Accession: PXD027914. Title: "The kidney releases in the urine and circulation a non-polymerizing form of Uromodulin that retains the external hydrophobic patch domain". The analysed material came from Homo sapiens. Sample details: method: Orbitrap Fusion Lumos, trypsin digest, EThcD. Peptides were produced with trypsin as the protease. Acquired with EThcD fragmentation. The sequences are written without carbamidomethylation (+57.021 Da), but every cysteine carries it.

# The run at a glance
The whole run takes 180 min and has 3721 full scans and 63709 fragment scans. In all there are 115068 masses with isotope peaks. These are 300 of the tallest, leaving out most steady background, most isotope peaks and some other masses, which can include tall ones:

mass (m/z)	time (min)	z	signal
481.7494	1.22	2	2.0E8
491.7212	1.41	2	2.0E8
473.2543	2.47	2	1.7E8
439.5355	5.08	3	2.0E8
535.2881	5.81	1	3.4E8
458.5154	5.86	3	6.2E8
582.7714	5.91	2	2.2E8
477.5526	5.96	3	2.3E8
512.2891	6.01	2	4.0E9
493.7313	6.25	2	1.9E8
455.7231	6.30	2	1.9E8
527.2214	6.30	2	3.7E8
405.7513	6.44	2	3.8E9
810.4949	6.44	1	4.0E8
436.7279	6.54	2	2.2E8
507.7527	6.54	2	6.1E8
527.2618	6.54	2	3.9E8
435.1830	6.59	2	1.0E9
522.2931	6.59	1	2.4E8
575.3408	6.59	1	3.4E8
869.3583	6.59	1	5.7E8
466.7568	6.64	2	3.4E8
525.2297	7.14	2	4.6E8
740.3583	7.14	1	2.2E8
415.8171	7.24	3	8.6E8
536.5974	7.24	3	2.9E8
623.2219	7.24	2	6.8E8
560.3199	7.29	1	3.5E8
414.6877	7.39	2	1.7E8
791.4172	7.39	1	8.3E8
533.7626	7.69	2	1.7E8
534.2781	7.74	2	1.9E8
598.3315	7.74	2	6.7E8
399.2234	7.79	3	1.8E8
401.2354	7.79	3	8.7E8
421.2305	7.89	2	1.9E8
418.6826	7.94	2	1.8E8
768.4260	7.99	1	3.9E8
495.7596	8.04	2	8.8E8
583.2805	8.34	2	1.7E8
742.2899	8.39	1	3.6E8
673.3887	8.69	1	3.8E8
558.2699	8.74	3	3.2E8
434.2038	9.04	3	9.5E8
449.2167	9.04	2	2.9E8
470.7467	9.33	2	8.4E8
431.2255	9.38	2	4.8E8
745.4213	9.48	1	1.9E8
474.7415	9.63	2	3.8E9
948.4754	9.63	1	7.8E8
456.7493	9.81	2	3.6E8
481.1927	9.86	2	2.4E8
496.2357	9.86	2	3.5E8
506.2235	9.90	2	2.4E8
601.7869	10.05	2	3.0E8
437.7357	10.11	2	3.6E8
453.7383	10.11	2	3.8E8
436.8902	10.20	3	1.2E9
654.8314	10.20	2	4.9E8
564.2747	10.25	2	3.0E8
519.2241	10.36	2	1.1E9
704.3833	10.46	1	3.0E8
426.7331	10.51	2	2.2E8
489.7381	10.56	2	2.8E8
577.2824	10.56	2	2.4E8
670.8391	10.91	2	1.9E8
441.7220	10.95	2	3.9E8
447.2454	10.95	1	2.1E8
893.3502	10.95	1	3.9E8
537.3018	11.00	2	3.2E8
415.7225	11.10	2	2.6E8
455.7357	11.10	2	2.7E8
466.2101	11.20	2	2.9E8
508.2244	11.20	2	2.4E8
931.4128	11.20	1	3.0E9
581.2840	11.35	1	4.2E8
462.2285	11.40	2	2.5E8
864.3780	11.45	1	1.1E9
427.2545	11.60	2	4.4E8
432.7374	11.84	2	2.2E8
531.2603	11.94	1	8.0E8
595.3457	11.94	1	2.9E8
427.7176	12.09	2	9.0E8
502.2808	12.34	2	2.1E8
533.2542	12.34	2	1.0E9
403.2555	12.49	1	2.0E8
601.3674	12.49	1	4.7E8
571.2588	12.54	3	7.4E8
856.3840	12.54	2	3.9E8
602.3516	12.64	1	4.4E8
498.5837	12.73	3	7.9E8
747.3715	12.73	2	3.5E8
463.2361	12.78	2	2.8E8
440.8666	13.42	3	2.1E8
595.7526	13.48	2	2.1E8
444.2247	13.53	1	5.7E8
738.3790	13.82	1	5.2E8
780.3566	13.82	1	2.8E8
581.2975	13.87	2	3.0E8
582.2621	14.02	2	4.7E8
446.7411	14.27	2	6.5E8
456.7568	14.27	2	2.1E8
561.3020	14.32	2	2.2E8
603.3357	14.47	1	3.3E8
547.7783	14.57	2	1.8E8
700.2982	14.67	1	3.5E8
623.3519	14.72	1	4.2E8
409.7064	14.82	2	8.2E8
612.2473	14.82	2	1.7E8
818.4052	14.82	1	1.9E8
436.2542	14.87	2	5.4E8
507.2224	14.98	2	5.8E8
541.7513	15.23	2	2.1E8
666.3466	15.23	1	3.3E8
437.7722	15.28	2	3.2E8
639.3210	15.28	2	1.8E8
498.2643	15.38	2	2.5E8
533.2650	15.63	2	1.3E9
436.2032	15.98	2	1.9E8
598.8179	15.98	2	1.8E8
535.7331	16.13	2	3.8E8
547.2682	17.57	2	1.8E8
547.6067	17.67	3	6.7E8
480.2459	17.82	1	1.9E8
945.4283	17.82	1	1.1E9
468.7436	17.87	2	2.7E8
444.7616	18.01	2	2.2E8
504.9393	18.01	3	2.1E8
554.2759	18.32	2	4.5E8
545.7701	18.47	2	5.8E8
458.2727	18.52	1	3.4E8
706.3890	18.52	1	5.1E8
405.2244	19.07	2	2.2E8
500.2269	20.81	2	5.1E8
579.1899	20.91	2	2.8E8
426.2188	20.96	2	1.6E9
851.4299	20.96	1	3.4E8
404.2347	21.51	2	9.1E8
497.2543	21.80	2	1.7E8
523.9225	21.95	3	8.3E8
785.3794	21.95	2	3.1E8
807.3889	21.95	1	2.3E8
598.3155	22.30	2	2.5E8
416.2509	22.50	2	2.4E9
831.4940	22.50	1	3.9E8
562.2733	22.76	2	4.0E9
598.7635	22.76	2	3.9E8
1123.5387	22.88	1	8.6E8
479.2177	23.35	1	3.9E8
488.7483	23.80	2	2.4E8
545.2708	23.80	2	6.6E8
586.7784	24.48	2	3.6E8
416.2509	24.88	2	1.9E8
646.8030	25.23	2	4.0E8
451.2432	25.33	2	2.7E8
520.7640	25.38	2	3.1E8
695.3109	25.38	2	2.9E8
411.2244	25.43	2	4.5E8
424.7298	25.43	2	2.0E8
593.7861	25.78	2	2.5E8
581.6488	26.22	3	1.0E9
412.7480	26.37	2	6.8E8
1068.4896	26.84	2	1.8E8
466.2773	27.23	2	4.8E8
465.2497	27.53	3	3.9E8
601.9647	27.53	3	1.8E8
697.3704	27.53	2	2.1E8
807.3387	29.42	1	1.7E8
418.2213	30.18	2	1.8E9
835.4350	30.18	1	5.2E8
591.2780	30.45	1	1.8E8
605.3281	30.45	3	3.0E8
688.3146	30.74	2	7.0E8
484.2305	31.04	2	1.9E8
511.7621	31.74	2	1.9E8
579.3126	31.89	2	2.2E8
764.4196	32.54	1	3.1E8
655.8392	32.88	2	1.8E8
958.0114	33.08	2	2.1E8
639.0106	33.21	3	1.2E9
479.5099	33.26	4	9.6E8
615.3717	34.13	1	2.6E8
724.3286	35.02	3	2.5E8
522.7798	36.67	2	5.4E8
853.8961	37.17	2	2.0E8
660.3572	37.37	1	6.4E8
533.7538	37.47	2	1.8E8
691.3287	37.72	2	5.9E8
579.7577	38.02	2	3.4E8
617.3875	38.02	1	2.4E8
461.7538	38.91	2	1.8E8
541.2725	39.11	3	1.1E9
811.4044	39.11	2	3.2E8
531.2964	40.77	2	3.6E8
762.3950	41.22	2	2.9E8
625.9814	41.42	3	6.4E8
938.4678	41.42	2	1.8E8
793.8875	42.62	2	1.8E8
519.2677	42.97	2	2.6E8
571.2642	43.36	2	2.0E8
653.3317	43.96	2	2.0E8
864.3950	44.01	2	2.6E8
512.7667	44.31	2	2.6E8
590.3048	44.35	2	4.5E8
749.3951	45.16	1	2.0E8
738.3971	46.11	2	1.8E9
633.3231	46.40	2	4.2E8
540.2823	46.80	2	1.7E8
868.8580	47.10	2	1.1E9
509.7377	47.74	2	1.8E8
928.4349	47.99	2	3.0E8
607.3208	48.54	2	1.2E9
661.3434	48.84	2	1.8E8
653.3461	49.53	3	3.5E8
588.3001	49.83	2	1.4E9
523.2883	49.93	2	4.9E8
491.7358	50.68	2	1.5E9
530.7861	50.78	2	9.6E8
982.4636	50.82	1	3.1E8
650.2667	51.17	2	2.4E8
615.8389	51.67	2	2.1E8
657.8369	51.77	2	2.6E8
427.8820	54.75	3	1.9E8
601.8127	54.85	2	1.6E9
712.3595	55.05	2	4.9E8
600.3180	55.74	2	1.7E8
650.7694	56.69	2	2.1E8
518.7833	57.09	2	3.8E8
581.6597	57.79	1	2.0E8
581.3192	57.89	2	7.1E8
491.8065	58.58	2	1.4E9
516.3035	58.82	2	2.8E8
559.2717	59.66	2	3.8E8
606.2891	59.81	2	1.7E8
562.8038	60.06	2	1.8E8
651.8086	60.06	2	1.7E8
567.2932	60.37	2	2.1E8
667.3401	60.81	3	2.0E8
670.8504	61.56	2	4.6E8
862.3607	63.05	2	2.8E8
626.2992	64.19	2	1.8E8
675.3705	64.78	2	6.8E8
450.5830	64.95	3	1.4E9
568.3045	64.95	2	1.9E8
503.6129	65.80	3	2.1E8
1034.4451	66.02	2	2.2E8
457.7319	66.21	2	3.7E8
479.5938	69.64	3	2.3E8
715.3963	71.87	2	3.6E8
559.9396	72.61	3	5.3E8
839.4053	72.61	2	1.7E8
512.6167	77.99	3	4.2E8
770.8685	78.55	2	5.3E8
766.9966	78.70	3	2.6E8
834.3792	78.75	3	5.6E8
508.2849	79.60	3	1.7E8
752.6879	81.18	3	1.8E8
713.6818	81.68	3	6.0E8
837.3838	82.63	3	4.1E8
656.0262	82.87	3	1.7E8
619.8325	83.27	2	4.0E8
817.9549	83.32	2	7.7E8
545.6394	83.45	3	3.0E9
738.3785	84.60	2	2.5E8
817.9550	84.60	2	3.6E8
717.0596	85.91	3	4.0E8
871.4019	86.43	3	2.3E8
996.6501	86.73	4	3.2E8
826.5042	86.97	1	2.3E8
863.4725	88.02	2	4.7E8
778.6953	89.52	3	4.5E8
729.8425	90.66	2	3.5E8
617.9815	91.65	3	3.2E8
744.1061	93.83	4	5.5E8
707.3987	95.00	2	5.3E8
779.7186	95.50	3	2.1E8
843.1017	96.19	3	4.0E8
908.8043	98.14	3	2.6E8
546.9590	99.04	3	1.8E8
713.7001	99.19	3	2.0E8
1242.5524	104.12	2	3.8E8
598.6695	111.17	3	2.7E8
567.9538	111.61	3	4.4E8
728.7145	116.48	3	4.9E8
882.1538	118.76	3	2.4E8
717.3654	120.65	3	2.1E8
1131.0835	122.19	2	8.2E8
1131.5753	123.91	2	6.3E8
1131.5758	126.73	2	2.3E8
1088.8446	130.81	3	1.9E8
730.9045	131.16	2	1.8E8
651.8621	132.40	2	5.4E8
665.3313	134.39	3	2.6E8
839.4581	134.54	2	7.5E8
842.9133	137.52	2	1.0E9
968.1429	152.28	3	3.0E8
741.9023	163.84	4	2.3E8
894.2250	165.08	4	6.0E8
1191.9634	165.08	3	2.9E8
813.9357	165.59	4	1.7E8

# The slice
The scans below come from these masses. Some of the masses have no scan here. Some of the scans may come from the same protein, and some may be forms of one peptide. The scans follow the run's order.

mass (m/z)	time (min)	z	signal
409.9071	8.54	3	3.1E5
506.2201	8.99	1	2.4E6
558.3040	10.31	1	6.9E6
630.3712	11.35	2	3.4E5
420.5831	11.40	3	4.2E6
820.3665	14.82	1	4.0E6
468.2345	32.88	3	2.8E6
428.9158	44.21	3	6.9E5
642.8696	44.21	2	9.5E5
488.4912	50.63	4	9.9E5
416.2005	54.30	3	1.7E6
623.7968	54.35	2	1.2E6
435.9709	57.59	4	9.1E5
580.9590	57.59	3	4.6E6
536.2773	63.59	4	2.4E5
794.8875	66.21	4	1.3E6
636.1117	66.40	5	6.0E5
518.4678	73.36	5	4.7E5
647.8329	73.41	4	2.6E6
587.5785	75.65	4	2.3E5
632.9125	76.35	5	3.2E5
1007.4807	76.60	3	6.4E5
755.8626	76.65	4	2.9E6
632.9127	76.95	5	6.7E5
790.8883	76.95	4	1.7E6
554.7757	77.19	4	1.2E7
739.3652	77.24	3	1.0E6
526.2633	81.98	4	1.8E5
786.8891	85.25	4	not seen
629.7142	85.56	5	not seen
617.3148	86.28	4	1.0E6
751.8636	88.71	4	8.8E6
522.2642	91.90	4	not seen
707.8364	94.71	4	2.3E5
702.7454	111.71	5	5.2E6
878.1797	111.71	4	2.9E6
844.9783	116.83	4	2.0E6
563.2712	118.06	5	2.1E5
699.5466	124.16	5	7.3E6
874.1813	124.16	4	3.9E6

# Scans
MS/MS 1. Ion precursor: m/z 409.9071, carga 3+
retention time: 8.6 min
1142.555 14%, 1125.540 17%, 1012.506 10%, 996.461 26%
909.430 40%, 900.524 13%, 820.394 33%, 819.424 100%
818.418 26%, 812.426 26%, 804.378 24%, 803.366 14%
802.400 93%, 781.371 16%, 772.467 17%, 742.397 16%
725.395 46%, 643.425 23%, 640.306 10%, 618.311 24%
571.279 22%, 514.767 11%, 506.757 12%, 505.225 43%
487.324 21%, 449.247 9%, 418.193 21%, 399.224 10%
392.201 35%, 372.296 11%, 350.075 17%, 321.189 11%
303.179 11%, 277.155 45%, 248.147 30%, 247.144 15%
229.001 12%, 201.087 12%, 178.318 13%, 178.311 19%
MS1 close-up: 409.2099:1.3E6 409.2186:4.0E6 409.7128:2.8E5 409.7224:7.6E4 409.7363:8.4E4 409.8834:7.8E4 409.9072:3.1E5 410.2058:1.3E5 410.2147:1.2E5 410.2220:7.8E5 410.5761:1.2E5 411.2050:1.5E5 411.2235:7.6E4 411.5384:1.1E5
Putative IDs:
* KLLDREQTPK: 90%
From: Protocadherin alpha-12 (PCDHA12, Q9UN75)
Matched peaks: z6 742.397 | c3 372.296 | c4 487.324 | c5 643.425 | c6 772.467 | c7 900.524

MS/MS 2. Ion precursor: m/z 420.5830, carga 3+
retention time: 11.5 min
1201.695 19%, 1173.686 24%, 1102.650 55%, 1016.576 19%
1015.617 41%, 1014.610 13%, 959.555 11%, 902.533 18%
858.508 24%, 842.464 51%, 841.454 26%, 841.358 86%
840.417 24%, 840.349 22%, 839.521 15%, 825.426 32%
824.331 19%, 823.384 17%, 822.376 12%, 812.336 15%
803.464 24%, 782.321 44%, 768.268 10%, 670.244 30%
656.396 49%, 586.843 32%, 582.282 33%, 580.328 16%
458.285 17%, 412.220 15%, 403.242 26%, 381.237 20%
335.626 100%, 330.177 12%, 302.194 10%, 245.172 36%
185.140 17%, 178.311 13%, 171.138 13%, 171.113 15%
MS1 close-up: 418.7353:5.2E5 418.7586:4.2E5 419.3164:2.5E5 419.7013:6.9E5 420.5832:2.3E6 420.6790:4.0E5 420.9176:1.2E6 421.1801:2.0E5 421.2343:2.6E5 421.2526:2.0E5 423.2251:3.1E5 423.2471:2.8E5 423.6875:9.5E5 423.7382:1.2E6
Putative IDs:
* ARGTRPFVISR: 99%
From: Lysosomal alpha-glucosidase (GAA, P10253)
Matched peaks: z4 458.285 | z7 858.508 | z8 959.555 | z9 1016.576 | z10++ 586.843 | c2 245.172 | c3 302.194 | c4 403.242 | c6 656.396 | c7 803.464 | c8 902.533 | c9 1015.617 | c10 1102.650 | z10+H 1173.686 | c9-H 1014.610

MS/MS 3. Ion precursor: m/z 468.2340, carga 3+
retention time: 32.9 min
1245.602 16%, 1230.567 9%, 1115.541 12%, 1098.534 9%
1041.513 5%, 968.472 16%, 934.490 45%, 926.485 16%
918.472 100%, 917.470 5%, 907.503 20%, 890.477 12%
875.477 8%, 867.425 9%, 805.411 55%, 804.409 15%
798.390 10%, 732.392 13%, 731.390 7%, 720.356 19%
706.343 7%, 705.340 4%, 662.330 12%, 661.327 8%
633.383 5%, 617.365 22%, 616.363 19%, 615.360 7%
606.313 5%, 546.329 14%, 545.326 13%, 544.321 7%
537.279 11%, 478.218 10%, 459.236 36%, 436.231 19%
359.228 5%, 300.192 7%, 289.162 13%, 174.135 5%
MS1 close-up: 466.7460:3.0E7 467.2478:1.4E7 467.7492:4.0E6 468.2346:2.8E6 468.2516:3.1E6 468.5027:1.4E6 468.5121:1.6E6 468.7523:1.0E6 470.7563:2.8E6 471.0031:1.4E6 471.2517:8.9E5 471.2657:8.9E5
Putative IDs:
* RDFTFNKDGFR: 99%
From: Lysosomal alpha-glucosidase (GAA, P10253)
Matched peaks: z4 478.218 | z5 606.313 | z6 720.356 | z7 867.425 | z8 968.472 | z9 1115.541 | z10 1230.567 | c1 174.135 | c2 289.162 | c3 436.231 | c4 537.279 | c6 798.390 | c7 926.485 | c8 1041.513 | c9 1098.534 | c10 1245.602

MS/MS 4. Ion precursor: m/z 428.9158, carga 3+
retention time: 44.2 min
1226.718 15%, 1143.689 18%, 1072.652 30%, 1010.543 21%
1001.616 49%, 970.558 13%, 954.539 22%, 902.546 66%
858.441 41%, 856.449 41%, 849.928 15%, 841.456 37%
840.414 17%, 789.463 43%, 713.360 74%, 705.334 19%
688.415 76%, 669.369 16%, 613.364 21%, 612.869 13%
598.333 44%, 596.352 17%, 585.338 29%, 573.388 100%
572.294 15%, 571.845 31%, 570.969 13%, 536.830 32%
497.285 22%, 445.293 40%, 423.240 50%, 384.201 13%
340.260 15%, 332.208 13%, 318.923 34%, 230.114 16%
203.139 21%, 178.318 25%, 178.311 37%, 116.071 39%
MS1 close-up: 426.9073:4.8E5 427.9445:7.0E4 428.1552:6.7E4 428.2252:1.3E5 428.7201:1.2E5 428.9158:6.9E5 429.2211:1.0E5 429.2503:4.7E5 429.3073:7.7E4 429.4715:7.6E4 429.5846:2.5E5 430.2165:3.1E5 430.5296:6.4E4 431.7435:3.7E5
Putative IDs:
* KWIKDTIVANP: 99%
From: Prostate-specific antigen (KLK3, P07288)
Matched peaks: y1 116.071 | y2 230.114 | y9 970.558 | z4 384.201 | z5 497.285 | z6 598.333 | z7 713.360 | z8 841.456 | z9 954.539 | b10++ 585.338 | c2 332.208 | c3 445.293 | c4 573.388 | c5 688.415 | c6 789.463 | c7 902.546 | c8 1001.616 | c9 1072.652 | c9++ 536.830 | parent-NH3+++ 423.240

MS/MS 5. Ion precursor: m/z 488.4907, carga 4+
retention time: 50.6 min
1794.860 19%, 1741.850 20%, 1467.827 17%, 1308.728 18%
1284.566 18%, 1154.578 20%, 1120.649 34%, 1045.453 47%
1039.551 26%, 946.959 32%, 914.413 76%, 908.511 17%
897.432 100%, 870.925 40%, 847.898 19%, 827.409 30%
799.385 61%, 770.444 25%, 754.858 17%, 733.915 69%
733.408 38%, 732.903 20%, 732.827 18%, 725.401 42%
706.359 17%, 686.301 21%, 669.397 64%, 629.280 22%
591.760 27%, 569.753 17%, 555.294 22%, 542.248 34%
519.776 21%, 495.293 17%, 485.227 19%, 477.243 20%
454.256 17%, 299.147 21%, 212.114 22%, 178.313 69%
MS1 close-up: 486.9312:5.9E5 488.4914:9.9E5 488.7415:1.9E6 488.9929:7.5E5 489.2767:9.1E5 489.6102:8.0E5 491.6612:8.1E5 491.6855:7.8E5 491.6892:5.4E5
Putative IDs:
* HGSWGSGLDMHTKPWVR: 99%
From: Betaine--homocysteine S-methyltransferase 1 (BHMT, Q93088)
Matched peaks: z5 669.397 | z6 770.444 | z7++ 454.256 | z8++ 519.776 | z14++ 827.409 | z15++ 870.925 | c2 212.114 | c3 299.147 | c4 485.227 | c5 542.248 | c6 629.280 | c7 686.301 | c8 799.385 | c9 914.413 | c10 1045.453 | c11++ 591.760 | c14++ 754.858 | c15++ 847.898 | c16++ 897.432 | z7+H 908.511 | z8+H 1039.551 | z9+H 1154.578 | z15+H 1741.850

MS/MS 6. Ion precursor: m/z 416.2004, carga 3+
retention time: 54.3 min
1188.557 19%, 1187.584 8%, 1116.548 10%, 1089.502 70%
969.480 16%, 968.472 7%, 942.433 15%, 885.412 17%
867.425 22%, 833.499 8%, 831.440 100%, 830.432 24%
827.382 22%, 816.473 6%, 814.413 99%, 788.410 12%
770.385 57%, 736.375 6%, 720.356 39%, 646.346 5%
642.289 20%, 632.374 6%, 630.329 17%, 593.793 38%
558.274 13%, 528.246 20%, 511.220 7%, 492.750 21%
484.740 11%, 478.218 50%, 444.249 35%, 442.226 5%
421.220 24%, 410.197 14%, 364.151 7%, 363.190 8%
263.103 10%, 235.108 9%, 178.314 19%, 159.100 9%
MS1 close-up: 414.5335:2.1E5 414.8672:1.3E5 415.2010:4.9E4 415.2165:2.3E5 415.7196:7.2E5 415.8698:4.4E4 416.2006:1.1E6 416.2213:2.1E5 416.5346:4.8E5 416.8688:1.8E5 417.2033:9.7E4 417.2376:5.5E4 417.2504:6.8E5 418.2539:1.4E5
Compared with scan 3, the neutral mass is about 156.10 Da lighter. Shared peaks include that scan's z4, z6, z7 and z8. Moved by the same mass: that scan's c6 to 642.289 (c5 here), c7 to 770.385 (c6 here), c8 to 885.412 (c7 here), c9 to 942.433 (c8 here), c10 to 1089.502 (c9 here).
Putative IDs:
* DFTFNKDGFR: 99%
From: Lysosomal alpha-glucosidase (GAA, P10253)
Matched peaks: y6 736.375 | y7++ 442.226 | y8++ 492.750 | z1 159.100 | z3 363.190 | z4 478.218 | z6 720.356 | z7 867.425 | z8 968.472 | z8++ 484.740 | z9++ 558.274 | b2 263.103 | b3 364.151 | b4 511.220 | c4 528.246 | c5 642.289 | c6 770.385 | c7 885.412 | c8 942.433 | c9 1089.502 | z8+H 969.480 | z9+H 1116.548 | a2 235.108 | parent-H2O+++ 410.197

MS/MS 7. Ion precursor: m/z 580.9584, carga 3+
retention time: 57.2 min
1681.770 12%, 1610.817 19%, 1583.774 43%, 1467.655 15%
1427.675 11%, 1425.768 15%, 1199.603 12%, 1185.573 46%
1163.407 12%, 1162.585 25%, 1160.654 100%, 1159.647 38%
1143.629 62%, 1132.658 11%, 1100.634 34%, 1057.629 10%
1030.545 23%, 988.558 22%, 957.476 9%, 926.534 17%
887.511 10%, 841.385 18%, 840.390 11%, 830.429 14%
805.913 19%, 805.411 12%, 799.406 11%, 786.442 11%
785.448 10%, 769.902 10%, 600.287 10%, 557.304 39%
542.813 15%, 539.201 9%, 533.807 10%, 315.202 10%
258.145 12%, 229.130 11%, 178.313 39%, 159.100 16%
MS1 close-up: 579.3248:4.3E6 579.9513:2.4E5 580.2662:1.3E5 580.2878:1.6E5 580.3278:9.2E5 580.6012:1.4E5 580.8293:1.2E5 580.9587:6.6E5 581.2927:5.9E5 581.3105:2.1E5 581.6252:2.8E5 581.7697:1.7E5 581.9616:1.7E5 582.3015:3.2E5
Putative IDs:
* DFPAMVQELHQGGRR: 90%
From: Lysosomal alpha-glucosidase (GAA, P10253)
Matched peaks: z1 159.100 | z2 315.202 | z5 557.304 | z14++ 805.411 | c10 1185.573 | c13 1427.675 | c14 1583.774 | z14+H 1610.817 | z14++ 13C 805.913

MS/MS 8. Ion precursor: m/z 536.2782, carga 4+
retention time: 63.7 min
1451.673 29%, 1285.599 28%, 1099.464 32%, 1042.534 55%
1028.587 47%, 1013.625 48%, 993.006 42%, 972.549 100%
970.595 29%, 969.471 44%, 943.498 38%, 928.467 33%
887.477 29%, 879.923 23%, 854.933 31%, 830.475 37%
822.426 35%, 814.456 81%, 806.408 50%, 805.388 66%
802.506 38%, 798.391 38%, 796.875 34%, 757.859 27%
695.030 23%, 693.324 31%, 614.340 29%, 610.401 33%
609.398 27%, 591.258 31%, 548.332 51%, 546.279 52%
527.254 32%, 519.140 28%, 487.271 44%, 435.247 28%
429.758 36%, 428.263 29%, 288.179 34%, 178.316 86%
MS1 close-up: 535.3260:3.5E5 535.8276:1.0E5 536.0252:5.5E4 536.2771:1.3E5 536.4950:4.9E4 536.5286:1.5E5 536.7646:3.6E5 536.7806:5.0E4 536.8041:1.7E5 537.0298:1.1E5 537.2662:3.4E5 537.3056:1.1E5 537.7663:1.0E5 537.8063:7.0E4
Putative IDs:
* NRFLRPGDDSSHDLMLLR: 90%
From: Prostate-specific antigen (KLK3, P07288)
Matched peaks: y14++ 806.408 | z11 1285.599 | z14++ 798.391 | z15++ 854.933 | z16++ 928.467 | c2 288.179 | c3 435.247 | c4 548.332 | c7++ 429.758 | c8++ 487.271 | c13++ 757.859 | c15++ 879.923 | c17++ 993.006

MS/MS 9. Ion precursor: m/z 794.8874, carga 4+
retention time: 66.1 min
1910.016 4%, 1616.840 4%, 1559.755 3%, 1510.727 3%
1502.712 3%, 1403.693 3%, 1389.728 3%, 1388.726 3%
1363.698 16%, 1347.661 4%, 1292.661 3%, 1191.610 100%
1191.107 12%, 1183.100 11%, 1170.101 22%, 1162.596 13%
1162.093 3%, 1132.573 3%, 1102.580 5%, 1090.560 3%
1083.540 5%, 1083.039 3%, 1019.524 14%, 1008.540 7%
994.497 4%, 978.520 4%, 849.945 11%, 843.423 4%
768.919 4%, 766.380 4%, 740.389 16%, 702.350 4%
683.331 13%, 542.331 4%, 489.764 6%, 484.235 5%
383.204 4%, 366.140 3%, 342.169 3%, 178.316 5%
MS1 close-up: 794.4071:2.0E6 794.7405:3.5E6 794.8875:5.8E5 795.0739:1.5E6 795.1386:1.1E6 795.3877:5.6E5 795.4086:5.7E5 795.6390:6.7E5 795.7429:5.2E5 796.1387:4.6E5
Putative IDs:
* RYM(+15.99)M(+15.99)IVDPAISSSGPAGSYRPYDEGLRR: 60%
From: Lysosomal alpha-glucosidase (GAA, P10253), if the peptide is right
Matched peaks: y27++ 1510.727 | z25++ 1347.661 | z27++ 1502.712 | c3 484.235 | c6 843.423

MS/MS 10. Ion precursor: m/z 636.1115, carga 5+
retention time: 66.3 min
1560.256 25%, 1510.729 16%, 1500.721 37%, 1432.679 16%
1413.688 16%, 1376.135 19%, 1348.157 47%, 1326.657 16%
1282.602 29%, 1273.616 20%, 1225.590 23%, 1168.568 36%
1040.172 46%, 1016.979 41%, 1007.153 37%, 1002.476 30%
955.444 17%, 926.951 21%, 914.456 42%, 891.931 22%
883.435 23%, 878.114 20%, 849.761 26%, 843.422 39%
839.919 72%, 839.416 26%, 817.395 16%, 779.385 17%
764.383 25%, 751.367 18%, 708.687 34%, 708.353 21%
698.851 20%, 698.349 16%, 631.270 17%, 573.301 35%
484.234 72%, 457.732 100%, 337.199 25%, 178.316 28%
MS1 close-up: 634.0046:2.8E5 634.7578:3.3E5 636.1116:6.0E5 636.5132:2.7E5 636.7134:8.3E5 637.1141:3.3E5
Putative IDs:
* RYM(+15.99)M(+15.99)IVDPAISSSGPAGSYRPYDEGLRR: 99%
From: Lysosomal alpha-glucosidase (GAA, P10253)
Matched peaks: y27++ 1510.729 | z9++ 573.301 | z11++ 698.349 | z15++ 839.416 | z20+++ 708.353 | z24+++ 849.761 | c2 337.199 | c3 484.234 | c4 631.270 | c6 843.422 | c11 1326.657 | c12 1413.688 | c13 1500.721 | c17++ 891.931 | c19++ 1016.979 | c23++ 1282.602 | c27+++ 1007.153 | z11++ 13C 698.851 | z20+++ 13C 708.687

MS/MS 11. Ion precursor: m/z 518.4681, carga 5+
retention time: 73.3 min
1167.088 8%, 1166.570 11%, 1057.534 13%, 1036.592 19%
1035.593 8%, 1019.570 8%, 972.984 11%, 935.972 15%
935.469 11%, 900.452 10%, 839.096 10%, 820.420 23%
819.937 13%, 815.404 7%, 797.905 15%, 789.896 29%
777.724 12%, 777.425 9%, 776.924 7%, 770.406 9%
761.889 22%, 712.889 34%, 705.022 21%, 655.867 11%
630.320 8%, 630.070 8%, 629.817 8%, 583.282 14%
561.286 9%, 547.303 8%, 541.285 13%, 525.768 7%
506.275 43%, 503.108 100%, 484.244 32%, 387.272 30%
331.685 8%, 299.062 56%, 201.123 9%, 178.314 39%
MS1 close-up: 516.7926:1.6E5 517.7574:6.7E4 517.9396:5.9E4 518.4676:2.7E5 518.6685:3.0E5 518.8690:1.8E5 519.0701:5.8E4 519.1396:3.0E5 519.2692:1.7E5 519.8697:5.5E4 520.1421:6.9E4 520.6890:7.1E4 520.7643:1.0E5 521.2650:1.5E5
Putative IDs:
* KLQCVDLHVISNDVCAQVHPQK: 99%
From: Prostate-specific antigen (KLK3, P07288)
Matched peaks: y8++ 484.244 | y14++ 797.905 | z9++ 525.768 | z10++ 583.282 | z14++ 789.896 | z21+++ 815.404 | b13++ 761.889 | b14+++ 541.285 | c3 387.272 | c4 547.303 | c8++ 506.275 | c11++ 655.867 | c12++ 712.889 | c13++ 770.406 | c14++ 819.937 | c16++ 935.469 | c20+++ 777.724 | c21+++ 820.420 | z10+H 1166.570 | int IS 201.123 | c16++ 13C 935.972

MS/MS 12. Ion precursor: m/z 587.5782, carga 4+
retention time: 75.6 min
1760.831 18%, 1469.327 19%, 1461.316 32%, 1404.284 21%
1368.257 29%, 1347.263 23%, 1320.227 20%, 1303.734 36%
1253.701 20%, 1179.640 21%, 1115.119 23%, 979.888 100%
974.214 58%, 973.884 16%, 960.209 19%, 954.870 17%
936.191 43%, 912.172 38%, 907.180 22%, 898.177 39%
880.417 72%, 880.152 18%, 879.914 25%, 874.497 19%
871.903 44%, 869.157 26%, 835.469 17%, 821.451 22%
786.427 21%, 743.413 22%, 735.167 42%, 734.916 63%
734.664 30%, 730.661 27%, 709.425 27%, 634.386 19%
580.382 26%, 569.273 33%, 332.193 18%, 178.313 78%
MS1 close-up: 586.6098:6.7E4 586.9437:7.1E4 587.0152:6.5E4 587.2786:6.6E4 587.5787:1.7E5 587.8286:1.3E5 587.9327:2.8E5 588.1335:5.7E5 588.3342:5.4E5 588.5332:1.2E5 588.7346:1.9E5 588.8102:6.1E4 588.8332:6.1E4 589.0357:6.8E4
Putative IDs:
* LPRPLPAVPGELTEATPNRYR: 60%
From: Alpha-N-acetylglucosaminidase (NAGLU, P54802), if the peptide is right
Matched peaks: -

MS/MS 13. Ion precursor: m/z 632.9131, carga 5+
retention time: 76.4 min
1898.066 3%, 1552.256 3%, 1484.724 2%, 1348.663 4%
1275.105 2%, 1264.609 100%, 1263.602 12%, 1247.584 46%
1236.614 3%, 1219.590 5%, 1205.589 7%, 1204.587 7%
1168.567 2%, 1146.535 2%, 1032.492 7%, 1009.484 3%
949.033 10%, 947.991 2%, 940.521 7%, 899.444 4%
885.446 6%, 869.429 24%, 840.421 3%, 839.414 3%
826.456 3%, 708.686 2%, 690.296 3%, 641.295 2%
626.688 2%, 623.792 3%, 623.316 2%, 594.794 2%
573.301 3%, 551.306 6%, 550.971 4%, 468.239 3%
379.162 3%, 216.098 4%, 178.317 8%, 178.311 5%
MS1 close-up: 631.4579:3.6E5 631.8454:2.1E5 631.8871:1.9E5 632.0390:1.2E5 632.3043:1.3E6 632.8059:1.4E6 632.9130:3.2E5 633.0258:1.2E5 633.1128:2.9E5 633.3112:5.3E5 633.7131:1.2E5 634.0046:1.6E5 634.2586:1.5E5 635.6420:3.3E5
Putative IDs: no reliable match

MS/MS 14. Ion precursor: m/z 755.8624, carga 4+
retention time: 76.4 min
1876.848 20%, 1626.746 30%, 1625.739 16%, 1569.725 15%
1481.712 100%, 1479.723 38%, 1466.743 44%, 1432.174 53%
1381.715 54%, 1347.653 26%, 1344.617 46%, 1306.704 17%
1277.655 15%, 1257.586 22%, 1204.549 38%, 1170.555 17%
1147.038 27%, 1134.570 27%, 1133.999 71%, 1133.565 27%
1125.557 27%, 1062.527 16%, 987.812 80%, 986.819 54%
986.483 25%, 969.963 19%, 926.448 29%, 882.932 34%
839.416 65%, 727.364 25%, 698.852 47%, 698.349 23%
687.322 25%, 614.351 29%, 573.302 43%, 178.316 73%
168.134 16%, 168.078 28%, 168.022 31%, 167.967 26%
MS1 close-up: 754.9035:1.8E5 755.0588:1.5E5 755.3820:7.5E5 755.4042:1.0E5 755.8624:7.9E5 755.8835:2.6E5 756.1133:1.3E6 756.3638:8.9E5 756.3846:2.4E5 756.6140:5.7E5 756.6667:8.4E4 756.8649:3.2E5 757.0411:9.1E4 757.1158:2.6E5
Relative to scan 10, this peptide measures about 156.10 Da lighter. Recurring here: scan 10's z9++, z11++ and z15++. Moved by the same mass, divided by the ion's charge: that scan's c6 to 687.322 (c5 here), c11 to 1170.555 (c10 here), c12 to 1257.586 (c11 here), c13 to 1344.617 (c12 here), c23++ to 1204.549 (c22++ here).
Putative IDs:
* YM(+15.99)M(+15.99)IVDPAISSSGPAGSYRPYDEGLRR: 90%
From: Lysosomal alpha-glucosidase (GAA, P10253)
Matched peaks: z5 614.351 | z9++ 573.302 | z11++ 698.349 | z15++ 839.416 | z16++ 882.932 | z17++ 926.448 | z18++ 969.963 | z25++ 1347.653 | c5 687.322 | c10 1170.555 | c11 1257.586 | c12 1344.617 | c15 1569.725 | c16 1626.746 | c18 1876.848 | c21++ 1147.038 | c22++ 1204.549 | c26++ 1432.174 | c16-H 1625.739

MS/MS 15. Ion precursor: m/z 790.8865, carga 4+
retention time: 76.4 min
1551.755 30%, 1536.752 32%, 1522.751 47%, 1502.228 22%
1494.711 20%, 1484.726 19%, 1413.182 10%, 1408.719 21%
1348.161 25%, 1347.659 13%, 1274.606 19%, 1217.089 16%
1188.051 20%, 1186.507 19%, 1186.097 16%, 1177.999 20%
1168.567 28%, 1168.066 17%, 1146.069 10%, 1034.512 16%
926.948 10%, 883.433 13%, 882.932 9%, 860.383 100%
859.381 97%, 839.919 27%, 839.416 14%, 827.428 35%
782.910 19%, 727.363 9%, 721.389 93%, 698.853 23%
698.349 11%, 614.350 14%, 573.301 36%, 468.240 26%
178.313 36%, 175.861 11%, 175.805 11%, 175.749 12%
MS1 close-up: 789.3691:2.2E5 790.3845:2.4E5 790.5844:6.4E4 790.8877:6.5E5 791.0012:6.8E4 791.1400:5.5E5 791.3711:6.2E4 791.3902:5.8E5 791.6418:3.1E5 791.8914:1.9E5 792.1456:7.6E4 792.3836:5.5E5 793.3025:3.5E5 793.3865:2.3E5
Against scan 10, this peptide measures about 16.00 Da lighter. The peaks in common include that scan's z9++, z11++ and z15++. Moved by the same mass, divided by the ion's charge: that scan's c3 to 468.240, c6 to 827.428, c13 to 1484.726, c23++ to 1274.606.
Putative IDs:
* RYMM(+15.99)IVDPAISSSGPAGSYRPYDEGLRR: 85%
* RYM(+15.99)MIVDPAISSSGPAGSYRPYDEGLRR: 5%
From: Lysosomal alpha-glucosidase (GAA, P10253)
Matched peaks for the first candidate: y19++ 1034.512 | z5 614.350 | z9++ 573.301 | z11++ 698.349 | z15++ 839.416 | z16++ 882.932 | z22++ 1168.066 | z25++ 1347.659 | z26++ 1413.182 | z27++ 1494.711 | c3 468.240 | c6 827.428 | c13 1484.726 | c22++ 1217.089 | c23++ 1274.606 | c27++ 1502.228 | y13-NH3 1522.751 | z15++ 13C 839.919 | z16++ 13C 883.433 | z22++ 13C 1168.567 | z25++ 13C 1348.161

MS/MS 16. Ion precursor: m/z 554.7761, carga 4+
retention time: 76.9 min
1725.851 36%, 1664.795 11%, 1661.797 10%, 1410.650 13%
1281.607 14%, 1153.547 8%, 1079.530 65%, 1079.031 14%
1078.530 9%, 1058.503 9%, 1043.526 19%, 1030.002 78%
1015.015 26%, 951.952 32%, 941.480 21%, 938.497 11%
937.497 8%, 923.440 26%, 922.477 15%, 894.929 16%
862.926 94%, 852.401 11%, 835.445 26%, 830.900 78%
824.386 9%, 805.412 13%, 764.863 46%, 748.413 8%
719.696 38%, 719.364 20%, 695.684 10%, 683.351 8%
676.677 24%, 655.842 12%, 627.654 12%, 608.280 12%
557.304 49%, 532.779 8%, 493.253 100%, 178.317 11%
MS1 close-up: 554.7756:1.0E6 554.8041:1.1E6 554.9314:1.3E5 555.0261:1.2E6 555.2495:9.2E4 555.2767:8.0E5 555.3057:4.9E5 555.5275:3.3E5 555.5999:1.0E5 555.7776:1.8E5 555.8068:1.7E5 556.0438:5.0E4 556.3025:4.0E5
Putative IDs:
* DGFRDFPAMVQELHQGGRR: 99%
From: Lysosomal alpha-glucosidase (GAA, P10253)
Matched peaks: y11++ 655.842 | z5 557.304 | z9++ 532.779 | z12++ 683.351 | z14++ 805.412 | z15++ 862.926 | z16+++ 627.654 | z17+++ 676.677 | z18+++ 695.684 | c4 493.253 | c5 608.280 | c7 852.401 | c8 923.440 | c10 1153.547 | c11 1281.607 | c12 1410.650 | c14++ 830.900 | c15++ 894.929 | c17++ 951.952 | c18++ 1030.002 | z8+H 937.497 | z15+H 1725.851

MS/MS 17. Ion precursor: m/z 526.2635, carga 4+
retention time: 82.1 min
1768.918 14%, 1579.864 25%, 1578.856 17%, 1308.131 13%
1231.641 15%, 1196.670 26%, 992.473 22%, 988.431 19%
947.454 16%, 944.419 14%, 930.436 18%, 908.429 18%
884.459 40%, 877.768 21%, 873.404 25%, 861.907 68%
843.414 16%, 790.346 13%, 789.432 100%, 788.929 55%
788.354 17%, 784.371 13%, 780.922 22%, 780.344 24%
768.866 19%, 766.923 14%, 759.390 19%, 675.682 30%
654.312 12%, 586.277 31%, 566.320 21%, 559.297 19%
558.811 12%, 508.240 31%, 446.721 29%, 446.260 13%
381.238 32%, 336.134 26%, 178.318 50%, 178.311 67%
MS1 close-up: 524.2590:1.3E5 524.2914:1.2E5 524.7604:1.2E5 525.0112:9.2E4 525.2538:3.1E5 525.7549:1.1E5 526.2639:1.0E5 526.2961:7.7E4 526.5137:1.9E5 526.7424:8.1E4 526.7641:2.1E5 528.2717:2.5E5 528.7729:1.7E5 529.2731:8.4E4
Putative IDs:
* M(+15.99)GNLHTWDGPLPPSWHIK: 90%
From: Alpha-N-acetylglucosaminidase (NAGLU, P54802)
Matched peaks: y10++ 566.320 | z3 381.238 | z13++ 759.390 | z15++ 884.459 | c3 336.134 | c5 586.277 | c7 873.404 | c8 988.431 | c14++ 768.866 | c15++ 861.907 | c16++ 930.436 | z11+H 1231.641 | z15+H 1768.918

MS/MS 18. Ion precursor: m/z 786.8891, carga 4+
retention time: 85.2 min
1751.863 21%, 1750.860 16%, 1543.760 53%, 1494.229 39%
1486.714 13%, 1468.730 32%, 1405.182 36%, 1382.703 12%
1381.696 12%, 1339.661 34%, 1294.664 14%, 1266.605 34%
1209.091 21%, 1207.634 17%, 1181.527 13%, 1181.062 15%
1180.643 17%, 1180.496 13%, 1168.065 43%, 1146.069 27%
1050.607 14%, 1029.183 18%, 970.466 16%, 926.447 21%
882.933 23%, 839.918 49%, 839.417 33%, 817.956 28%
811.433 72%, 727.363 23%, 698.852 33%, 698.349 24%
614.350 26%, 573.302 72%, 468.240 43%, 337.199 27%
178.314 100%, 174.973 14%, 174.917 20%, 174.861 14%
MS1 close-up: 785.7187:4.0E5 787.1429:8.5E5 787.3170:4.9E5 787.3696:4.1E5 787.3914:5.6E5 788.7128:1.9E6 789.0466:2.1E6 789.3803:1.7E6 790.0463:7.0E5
Relative to scan 15, this peptide measures about 15.99 Da lighter. Shared peaks include that scan's c3, z5, z9++, z11++, z15++, z16++ and z22++. Shifted by that mass, divided by the ion's charge: scan 15's c6 to 811.433, c22++ to 1209.091, c23++ to 1266.605, c27++ to 1494.229, z25++ to 1339.661.
Putative IDs:
* RYMMIVDPAISSSGPAGSYRPYDEGLRR: 99%
From: Lysosomal alpha-glucosidase (GAA, P10253)
Matched peaks: y12 1468.730 | z5 614.350 | z9++ 573.302 | z11++ 698.349 | z15++ 839.417 | z16++ 882.933 | z22++ 1168.065 | z25++ 1339.661 | z26++ 1405.182 | z27++ 1486.714 | c2 337.199 | c3 468.240 | c6 811.433 | c10 1207.634 | c11 1294.664 | c12 1381.696 | c17 1750.860 | c22++ 1209.091 | c23++ 1266.605 | c27++ 1494.229 | z11++ 13C 698.852 | z15++ 13C 839.918 | c12 13C 1382.703 | c17 13C 1751.863

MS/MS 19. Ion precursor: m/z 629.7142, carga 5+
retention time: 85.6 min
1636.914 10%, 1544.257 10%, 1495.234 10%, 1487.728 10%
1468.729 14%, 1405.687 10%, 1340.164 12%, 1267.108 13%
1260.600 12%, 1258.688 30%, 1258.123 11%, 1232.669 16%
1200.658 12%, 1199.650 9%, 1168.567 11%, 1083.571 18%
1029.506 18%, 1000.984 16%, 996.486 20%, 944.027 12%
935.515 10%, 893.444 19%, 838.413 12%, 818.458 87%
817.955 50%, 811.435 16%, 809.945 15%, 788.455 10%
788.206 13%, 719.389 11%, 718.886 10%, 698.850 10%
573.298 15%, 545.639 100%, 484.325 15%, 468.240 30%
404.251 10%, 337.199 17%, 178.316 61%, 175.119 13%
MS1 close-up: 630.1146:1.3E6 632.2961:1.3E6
Same neutral mass as scan 18, in a different charge state and at about the same time. Shared peaks include scan 18's c2, c3, c6, y12 and z9++.
Putative IDs:
* RYMMIVDPAISSSGPAGSYRPYDEGLRR: 60%
From: Lysosomal alpha-glucosidase (GAA, P10253), if the peptide is right
Matched peaks: y1 175.119 | y12 1468.729 | z9++ 573.298 | z25+++ 893.444 | c2 337.199 | c3 468.240 | c6 811.435 | c19++ 1000.984 | c27+++ 996.486 | y15-H2O++ 838.413

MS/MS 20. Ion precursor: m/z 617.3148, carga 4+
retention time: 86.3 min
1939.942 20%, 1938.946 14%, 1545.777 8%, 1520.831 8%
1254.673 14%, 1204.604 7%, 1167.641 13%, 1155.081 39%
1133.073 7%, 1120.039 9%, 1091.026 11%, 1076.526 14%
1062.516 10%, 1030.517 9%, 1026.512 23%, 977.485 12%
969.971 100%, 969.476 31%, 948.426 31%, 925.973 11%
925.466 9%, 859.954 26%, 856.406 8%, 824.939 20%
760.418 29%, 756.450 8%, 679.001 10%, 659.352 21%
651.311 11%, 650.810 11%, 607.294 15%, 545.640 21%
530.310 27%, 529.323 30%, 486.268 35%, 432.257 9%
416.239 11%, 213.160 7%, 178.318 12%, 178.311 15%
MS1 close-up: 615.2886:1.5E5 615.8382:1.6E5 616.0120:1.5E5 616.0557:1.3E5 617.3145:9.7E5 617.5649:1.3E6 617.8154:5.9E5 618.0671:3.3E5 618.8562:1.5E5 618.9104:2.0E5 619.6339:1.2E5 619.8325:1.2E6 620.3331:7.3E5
Putative IDs:
* IVGGWECEKHSQPWQVLVASR: 99%
From: Prostate-specific antigen (KLK3, P07288)
Matched peaks: y4 432.257 | y16++ 977.485 | z4 416.239 | z5 529.323 | z7 756.450 | z10 1167.641 | z11 1254.673 | z13++ 760.418 | z14++ 824.939 | z16++ 969.476 | z17++ 1062.516 | z18++ 1091.026 | b2 213.160 | b17+++ 679.001 | c5 530.310 | c6 659.352 | c8 948.426 | c9 1076.526 | c10++ 607.294 | c11++ 650.810 | c14++ 856.406 | c16 1938.946 | c16++ 969.971 | c17++ 1026.512 | c20++ 1155.081 | z13+H 1520.831 | c11++ 13C 651.311 | c16 13C 1939.942

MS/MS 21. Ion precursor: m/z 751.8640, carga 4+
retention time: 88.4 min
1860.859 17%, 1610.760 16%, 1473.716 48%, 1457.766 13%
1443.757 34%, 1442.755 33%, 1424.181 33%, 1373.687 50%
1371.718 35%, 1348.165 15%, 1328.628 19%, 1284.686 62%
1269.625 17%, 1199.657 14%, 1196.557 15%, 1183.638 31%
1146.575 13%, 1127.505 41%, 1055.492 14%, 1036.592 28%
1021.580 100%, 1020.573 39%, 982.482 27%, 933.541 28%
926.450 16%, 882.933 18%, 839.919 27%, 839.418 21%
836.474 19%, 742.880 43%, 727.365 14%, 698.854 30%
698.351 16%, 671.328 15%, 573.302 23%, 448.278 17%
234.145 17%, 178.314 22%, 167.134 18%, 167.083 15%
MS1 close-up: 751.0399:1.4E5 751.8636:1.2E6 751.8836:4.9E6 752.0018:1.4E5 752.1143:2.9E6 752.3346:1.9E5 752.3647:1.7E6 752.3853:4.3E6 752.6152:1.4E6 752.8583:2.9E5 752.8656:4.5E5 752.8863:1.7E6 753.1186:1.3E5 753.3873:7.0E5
Putative IDs:
* YMM(+15.99)IVDPAISSSGPAGSYRPYDEGLRR: 45%
* YM(+15.99)MIVDPAISSSGPAGSYRPYDEGLRR: 45%
From: Lysosomal alpha-glucosidase (GAA, P10253)
Matched peaks for the first candidate: z9++ 573.302 | z11++ 698.351 | z15++ 839.418 | z16++ 882.933 | z17++ 926.450 | c5 671.328 | c12 1328.628 | c16 1610.760 | c18 1860.859 | c22++ 1196.557 | c26++ 1424.181 | z15++ 13C 839.919
Probably mixed in: DSTYSLSSTLTLSK (2+), giving y2 234.145 | y4 448.278 | y8 836.474 | y10 1036.592 | b10 1055.492 | y11 1199.657 | b12 1269.625

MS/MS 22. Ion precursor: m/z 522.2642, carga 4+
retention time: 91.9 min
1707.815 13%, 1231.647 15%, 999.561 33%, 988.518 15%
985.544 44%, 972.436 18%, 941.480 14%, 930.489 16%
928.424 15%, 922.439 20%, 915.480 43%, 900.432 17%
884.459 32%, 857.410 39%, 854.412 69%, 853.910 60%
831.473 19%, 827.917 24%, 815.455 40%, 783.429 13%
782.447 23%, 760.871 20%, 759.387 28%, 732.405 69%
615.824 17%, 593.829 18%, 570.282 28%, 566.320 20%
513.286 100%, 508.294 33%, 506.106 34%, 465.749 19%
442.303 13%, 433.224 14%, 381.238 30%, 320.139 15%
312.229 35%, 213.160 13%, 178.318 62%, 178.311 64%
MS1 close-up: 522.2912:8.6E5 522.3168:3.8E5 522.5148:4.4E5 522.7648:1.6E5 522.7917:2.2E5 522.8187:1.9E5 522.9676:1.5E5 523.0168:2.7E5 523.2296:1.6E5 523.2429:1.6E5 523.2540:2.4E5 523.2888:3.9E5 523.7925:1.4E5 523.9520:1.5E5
Compared with scan 17, the neutral mass is about 16.00 Da lighter. Recurring here: that scan's y10++, z3, z13++ and z15++. Shifted by that mass, divided by the ion's charge: scan 17's c3 to 320.139, c5 to 570.282, c7 to 857.410, c8 to 972.436, c14++ to 760.871.
Putative IDs:
* MGNLHTWDGPLPPSWHIK: 99%
From: Alpha-N-acetylglucosaminidase (NAGLU, P54802)
Matched peaks: y10++ 566.320 | z3 381.238 | z11++ 615.824 | z13++ 759.387 | z14++ 827.917 | z15++ 884.459 | z16++ 941.480 | c3 320.139 | c4 433.224 | c5 570.282 | c7 857.410 | c8 972.436 | c14++ 760.871 | c15++ 853.910 | c16++ 922.439 | z11+H 1231.647 | c15++ 13C 854.412

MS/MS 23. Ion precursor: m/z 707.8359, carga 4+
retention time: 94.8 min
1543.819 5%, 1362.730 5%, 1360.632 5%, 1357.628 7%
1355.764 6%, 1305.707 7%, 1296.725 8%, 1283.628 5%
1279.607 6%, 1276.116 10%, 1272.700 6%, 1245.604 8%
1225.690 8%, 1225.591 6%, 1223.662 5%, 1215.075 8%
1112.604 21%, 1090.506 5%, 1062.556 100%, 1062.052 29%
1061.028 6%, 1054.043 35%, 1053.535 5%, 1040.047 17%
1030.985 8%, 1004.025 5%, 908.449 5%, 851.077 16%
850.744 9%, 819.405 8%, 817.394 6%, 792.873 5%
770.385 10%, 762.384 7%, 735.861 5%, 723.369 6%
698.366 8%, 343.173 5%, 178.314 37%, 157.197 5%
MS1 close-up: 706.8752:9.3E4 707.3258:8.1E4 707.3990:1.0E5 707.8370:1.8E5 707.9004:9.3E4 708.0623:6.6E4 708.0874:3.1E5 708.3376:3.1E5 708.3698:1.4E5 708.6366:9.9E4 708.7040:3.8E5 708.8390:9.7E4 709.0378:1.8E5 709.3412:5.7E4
Putative IDs:
* DFTFNKDGFRDFPAM(+15.99)VQELHQGGR: 90%
From: Lysosomal alpha-glucosidase (GAA, P10253)
Matched peaks: y22++ 1283.628 | z8 908.449 | z11 1225.591 | z14++ 792.873 | z22+++ 850.744 | c6 770.385 | c10 1245.604 | c11 1360.632 | c20++ 1215.075 | z22+++ 13C 851.077

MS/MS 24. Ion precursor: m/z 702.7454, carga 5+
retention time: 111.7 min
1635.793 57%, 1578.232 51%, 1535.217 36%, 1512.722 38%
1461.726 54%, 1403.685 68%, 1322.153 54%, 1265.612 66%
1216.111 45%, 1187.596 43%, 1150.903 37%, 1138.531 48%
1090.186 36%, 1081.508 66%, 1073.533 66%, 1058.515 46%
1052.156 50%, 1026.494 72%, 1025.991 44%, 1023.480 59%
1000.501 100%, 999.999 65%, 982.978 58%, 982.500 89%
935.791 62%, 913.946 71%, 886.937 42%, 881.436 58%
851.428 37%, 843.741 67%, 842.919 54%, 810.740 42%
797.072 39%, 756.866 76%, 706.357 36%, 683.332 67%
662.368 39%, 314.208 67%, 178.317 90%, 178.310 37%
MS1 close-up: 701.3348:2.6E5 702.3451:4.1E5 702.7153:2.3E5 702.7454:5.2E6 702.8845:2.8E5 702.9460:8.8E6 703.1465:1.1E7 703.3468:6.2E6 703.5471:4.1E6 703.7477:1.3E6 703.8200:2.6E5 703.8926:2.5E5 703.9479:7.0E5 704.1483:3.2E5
Putative IDs:
* HSLFHPEDTGQVFQVSHSFPHPLYDM(+15.99)SLLK: 90%
From: Prostate-specific antigen (KLK3, P07288)
Matched peaks: y20+++ 797.072 | z6 706.357 | z8 982.500 | z14++ 842.919 | z17++ 999.999 | z18++ 1073.533 | z21+++ 810.740 | c9 1081.508 | c10 1138.531 | c12++ 683.332 | c13 1512.722 | c13++ 756.866 | c16++ 913.946 | c18++ 1025.991 | c22+++ 843.741 | c23+++ 881.436 | c24+++ 935.791 | c27+++ 1052.156 | int SLL 314.208 | z17++ 13C 1000.501 | c18++ 13C 1026.494

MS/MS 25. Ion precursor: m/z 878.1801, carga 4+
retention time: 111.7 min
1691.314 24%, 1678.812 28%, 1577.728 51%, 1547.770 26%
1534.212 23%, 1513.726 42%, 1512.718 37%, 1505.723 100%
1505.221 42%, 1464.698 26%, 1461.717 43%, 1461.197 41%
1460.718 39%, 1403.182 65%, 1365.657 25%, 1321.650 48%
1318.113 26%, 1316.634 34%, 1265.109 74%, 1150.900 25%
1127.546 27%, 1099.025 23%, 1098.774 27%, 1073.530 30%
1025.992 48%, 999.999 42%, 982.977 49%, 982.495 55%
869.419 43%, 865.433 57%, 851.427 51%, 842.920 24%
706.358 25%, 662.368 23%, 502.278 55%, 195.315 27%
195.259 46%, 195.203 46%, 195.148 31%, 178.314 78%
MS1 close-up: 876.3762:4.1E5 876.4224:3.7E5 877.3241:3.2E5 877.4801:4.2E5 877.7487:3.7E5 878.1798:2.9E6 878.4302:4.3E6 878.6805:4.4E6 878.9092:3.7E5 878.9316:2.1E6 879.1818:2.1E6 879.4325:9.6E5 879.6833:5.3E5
The same neutral mass as scan 24, in a different charge state and at about the same time. Shared peaks include scan 24's c13, c18++, z6, z14++, z17++ and z18++.
Putative IDs:
* HSLFHPEDTGQVFQVSHSFPHPLYDM(+15.99)SLLK: 90%
From: Prostate-specific antigen (KLK3, P07288)
Matched peaks: z6 706.358 | z7 869.419 | z13 1547.770 | z14++ 842.920 | z17++ 999.999 | z18++ 1073.530 | z26++ 1505.221 | z29++ 1678.812 | c4 502.278 | c7 865.433 | c12 1365.657 | c13 1512.718 | c18++ 1025.992 | c22++ 1265.109 | c23++ 1321.650 | c24++ 1403.182 | c26++ 1534.212 | c27++ 1577.728 | c29+++ 1127.546 | z26++ 13C 1505.723 | c13 13C 1513.726

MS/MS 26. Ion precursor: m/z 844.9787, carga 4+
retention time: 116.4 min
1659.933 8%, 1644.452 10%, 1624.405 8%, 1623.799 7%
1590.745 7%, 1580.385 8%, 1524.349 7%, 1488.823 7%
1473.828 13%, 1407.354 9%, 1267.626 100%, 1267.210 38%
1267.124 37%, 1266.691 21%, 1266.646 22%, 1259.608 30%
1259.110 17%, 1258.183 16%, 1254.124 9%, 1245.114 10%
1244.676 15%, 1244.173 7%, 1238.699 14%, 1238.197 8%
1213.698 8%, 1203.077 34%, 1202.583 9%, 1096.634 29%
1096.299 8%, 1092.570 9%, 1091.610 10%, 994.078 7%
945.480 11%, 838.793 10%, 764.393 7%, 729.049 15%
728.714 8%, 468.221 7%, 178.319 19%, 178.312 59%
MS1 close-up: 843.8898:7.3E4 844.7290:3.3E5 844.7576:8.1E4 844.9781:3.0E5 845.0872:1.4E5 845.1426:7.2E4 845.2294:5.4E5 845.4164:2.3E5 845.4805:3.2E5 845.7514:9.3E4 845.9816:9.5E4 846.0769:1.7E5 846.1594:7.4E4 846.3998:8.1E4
Putative IDs: no confident match

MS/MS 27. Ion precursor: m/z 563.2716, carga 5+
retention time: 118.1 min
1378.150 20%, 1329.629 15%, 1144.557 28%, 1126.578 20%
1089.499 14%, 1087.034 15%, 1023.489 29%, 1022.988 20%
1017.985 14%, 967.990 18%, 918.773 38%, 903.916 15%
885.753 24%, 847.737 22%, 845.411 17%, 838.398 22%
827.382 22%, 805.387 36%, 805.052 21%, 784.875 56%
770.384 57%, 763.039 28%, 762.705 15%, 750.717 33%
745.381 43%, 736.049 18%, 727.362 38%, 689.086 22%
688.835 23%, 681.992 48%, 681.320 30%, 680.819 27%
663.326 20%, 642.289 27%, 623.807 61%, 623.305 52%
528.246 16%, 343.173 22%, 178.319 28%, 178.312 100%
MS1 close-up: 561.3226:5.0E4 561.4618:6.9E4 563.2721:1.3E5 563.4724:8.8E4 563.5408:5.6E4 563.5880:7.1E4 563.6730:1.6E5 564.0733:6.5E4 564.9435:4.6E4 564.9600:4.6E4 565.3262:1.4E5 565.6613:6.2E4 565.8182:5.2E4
Against scan 23, this peptide measures about 15.99 Da lighter. Recurring here: scan 23's c6. Moved by the same mass, divided by the ion's charge: that scan's z14++ to 784.875, z22+++ to 845.411.
Putative IDs:
* DFTFNKDGFRDFPAMVQELHQGGR: 99%
From: Lysosomal alpha-glucosidase (GAA, P10253)
Matched peaks: z13++ 727.362 | z14++ 784.875 | z18+++ 681.992 | z20+++ 762.705 | z22+++ 845.411 | c4 528.246 | c5 642.289 | c6 770.384 | c9 1089.499 | c10++ 623.305 | c11++ 680.819 | c14++ 838.398 | c15++ 903.916 | c20+++ 805.052 | c21+++ 847.737 | c23+++ 885.753 | c10++ 13C 623.807 | c11++ 13C 681.320 | z20+++ 13C 763.039 | c20+++ 13C 805.387

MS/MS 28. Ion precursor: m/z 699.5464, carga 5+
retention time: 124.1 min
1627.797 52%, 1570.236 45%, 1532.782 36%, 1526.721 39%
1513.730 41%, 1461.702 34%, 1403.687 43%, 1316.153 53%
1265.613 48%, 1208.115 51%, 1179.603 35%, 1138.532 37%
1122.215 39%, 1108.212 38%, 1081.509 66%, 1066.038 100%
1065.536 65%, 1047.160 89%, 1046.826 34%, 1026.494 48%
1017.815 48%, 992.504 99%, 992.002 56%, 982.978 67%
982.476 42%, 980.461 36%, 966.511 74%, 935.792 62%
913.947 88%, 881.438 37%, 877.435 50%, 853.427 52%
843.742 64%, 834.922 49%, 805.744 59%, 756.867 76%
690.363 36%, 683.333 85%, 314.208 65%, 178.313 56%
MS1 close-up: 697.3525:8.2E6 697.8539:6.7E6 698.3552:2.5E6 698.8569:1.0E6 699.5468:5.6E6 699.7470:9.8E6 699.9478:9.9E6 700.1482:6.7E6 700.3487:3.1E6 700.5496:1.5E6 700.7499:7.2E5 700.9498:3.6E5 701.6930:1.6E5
Relative to scan 24, this peptide measures about 16.00 Da lighter. The peaks in common include that scan's c9, c10, c12++, c13++, c16++, c22+++, c23+++ and c24+++. Moved by the same mass, divided by the ion's charge: scan 24's c27+++ to 1046.826, z6 to 690.363, z8 to 966.511, z14++ to 834.922, z17++ to 992.002.
Putative IDs:
* HSLFHPEDTGQVFQVSHSFPHPLYDMSLLK: 90%
From: Prostate-specific antigen (KLK3, P07288)
Matched peaks: z6 690.363 | z7 853.427 | z8 966.511 | z14++ 834.922 | z17++ 992.002 | z18++ 1065.536 | z23+++ 877.435 | c8 980.461 | c9 1081.509 | c10 1138.532 | c12++ 683.333 | c13++ 756.867 | c16++ 913.947 | c17++ 982.476 | c22+++ 843.742 | c23+++ 881.438 | c24+++ 935.792 | c26+++ 1017.815 | c27+++ 1046.826 | c29+++ 1122.215 | z13+H 1532.782 | int SLL 314.208 | c17++ 13C 982.978 | z17++ 13C 992.504 | c27+++ 13C 1047.160 | z18++ 13C 1066.038

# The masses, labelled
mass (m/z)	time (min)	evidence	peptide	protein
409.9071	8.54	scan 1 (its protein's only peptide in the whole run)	KLLDREQTPK	PCDHA12 (rests on one peptide)
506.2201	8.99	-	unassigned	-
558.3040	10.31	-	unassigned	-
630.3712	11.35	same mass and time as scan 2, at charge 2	ARGTRPFVISR	GAA
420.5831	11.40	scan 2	ARGTRPFVISR	GAA
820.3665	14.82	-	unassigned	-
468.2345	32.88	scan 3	RDFTFNKDGFR	GAA
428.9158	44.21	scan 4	KWIKDTIVANP	KLK3
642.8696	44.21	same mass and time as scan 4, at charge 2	KWIKDTIVANP	KLK3
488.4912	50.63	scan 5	HGSWGSGLDMHTKPWVR	BHMT
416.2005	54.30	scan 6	DFTFNKDGFR	GAA
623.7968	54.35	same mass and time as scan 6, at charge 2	DFTFNKDGFR	GAA
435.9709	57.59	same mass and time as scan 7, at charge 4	DFPAMVQELHQGGRR	GAA
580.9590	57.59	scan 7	DFPAMVQELHQGGRR	GAA
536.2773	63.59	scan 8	NRFLRPGDDSSHDLMLLR	KLK3
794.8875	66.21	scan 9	RYM(+15.99)M(+15.99)IVDPAISSSGPAGSYRPYDEGLRR (uncertain)	GAA, if the peptide is right
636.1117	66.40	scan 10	RYM(+15.99)M(+15.99)IVDPAISSSGPAGSYRPYDEGLRR	GAA
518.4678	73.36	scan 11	KLQCVDLHVISNDVCAQVHPQK	KLK3
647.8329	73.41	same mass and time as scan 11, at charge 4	KLQCVDLHVISNDVCAQVHPQK	KLK3
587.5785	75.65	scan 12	LPRPLPAVPGELTEATPNRYR (uncertain)	NAGLU, if the peptide is right
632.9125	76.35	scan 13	unassigned	-
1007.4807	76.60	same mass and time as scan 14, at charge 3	YM(+15.99)M(+15.99)IVDPAISSSGPAGSYRPYDEGLRR	GAA
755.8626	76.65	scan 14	YM(+15.99)M(+15.99)IVDPAISSSGPAGSYRPYDEGLRR	GAA
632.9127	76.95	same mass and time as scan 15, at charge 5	RYMM(+15.99)IVDPAISSSGPAGSYRPYDEGLRR (site uncertain)	GAA
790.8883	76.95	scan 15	RYMM(+15.99)IVDPAISSSGPAGSYRPYDEGLRR (site uncertain)	GAA
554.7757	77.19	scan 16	DGFRDFPAMVQELHQGGRR	GAA
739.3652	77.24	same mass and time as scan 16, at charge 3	DGFRDFPAMVQELHQGGRR	GAA
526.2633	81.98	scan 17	M(+15.99)GNLHTWDGPLPPSWHIK	NAGLU
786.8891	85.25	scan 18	RYMMIVDPAISSSGPAGSYRPYDEGLRR	GAA
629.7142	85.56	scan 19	RYMMIVDPAISSSGPAGSYRPYDEGLRR (uncertain)	GAA, if the peptide is right
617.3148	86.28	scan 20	IVGGWECEKHSQPWQVLVASR	KLK3
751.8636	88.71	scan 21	YMM(+15.99)IVDPAISSSGPAGSYRPYDEGLRR (site uncertain)	GAA
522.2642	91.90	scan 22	MGNLHTWDGPLPPSWHIK	NAGLU
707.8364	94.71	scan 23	DFTFNKDGFRDFPAM(+15.99)VQELHQGGR	GAA
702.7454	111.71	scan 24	HSLFHPEDTGQVFQVSHSFPHPLYDM(+15.99)SLLK	KLK3
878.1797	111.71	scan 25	HSLFHPEDTGQVFQVSHSFPHPLYDM(+15.99)SLLK	KLK3
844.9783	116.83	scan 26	unassigned	-
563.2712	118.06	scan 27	DFTFNKDGFRDFPAMVQELHQGGR	GAA
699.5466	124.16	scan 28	HSLFHPEDTGQVFQVSHSFPHPLYDMSLLK	KLK3
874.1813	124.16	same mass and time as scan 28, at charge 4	HSLFHPEDTGQVFQVSHSFPHPLYDMSLLK	KLK3

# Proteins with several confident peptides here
- Scans 2, 3, 6, 7, 10, 14, 15, 16, 18, 21, 23 and 27: 8 peptides of Lysosomal alpha-glucosidase (GAA, P10253). These scans cover residues 412-464 and 590-600 of its 952 residues. Scans 9 and 19 may belong here too.
- Scans 4, 8, 11, 20, 24, 25 and 28: 5 peptides of Prostate-specific antigen (KLK3, P07288). These scans cover residues 25-45, 78-125, 170-191 and 251-261 of its 261 residues.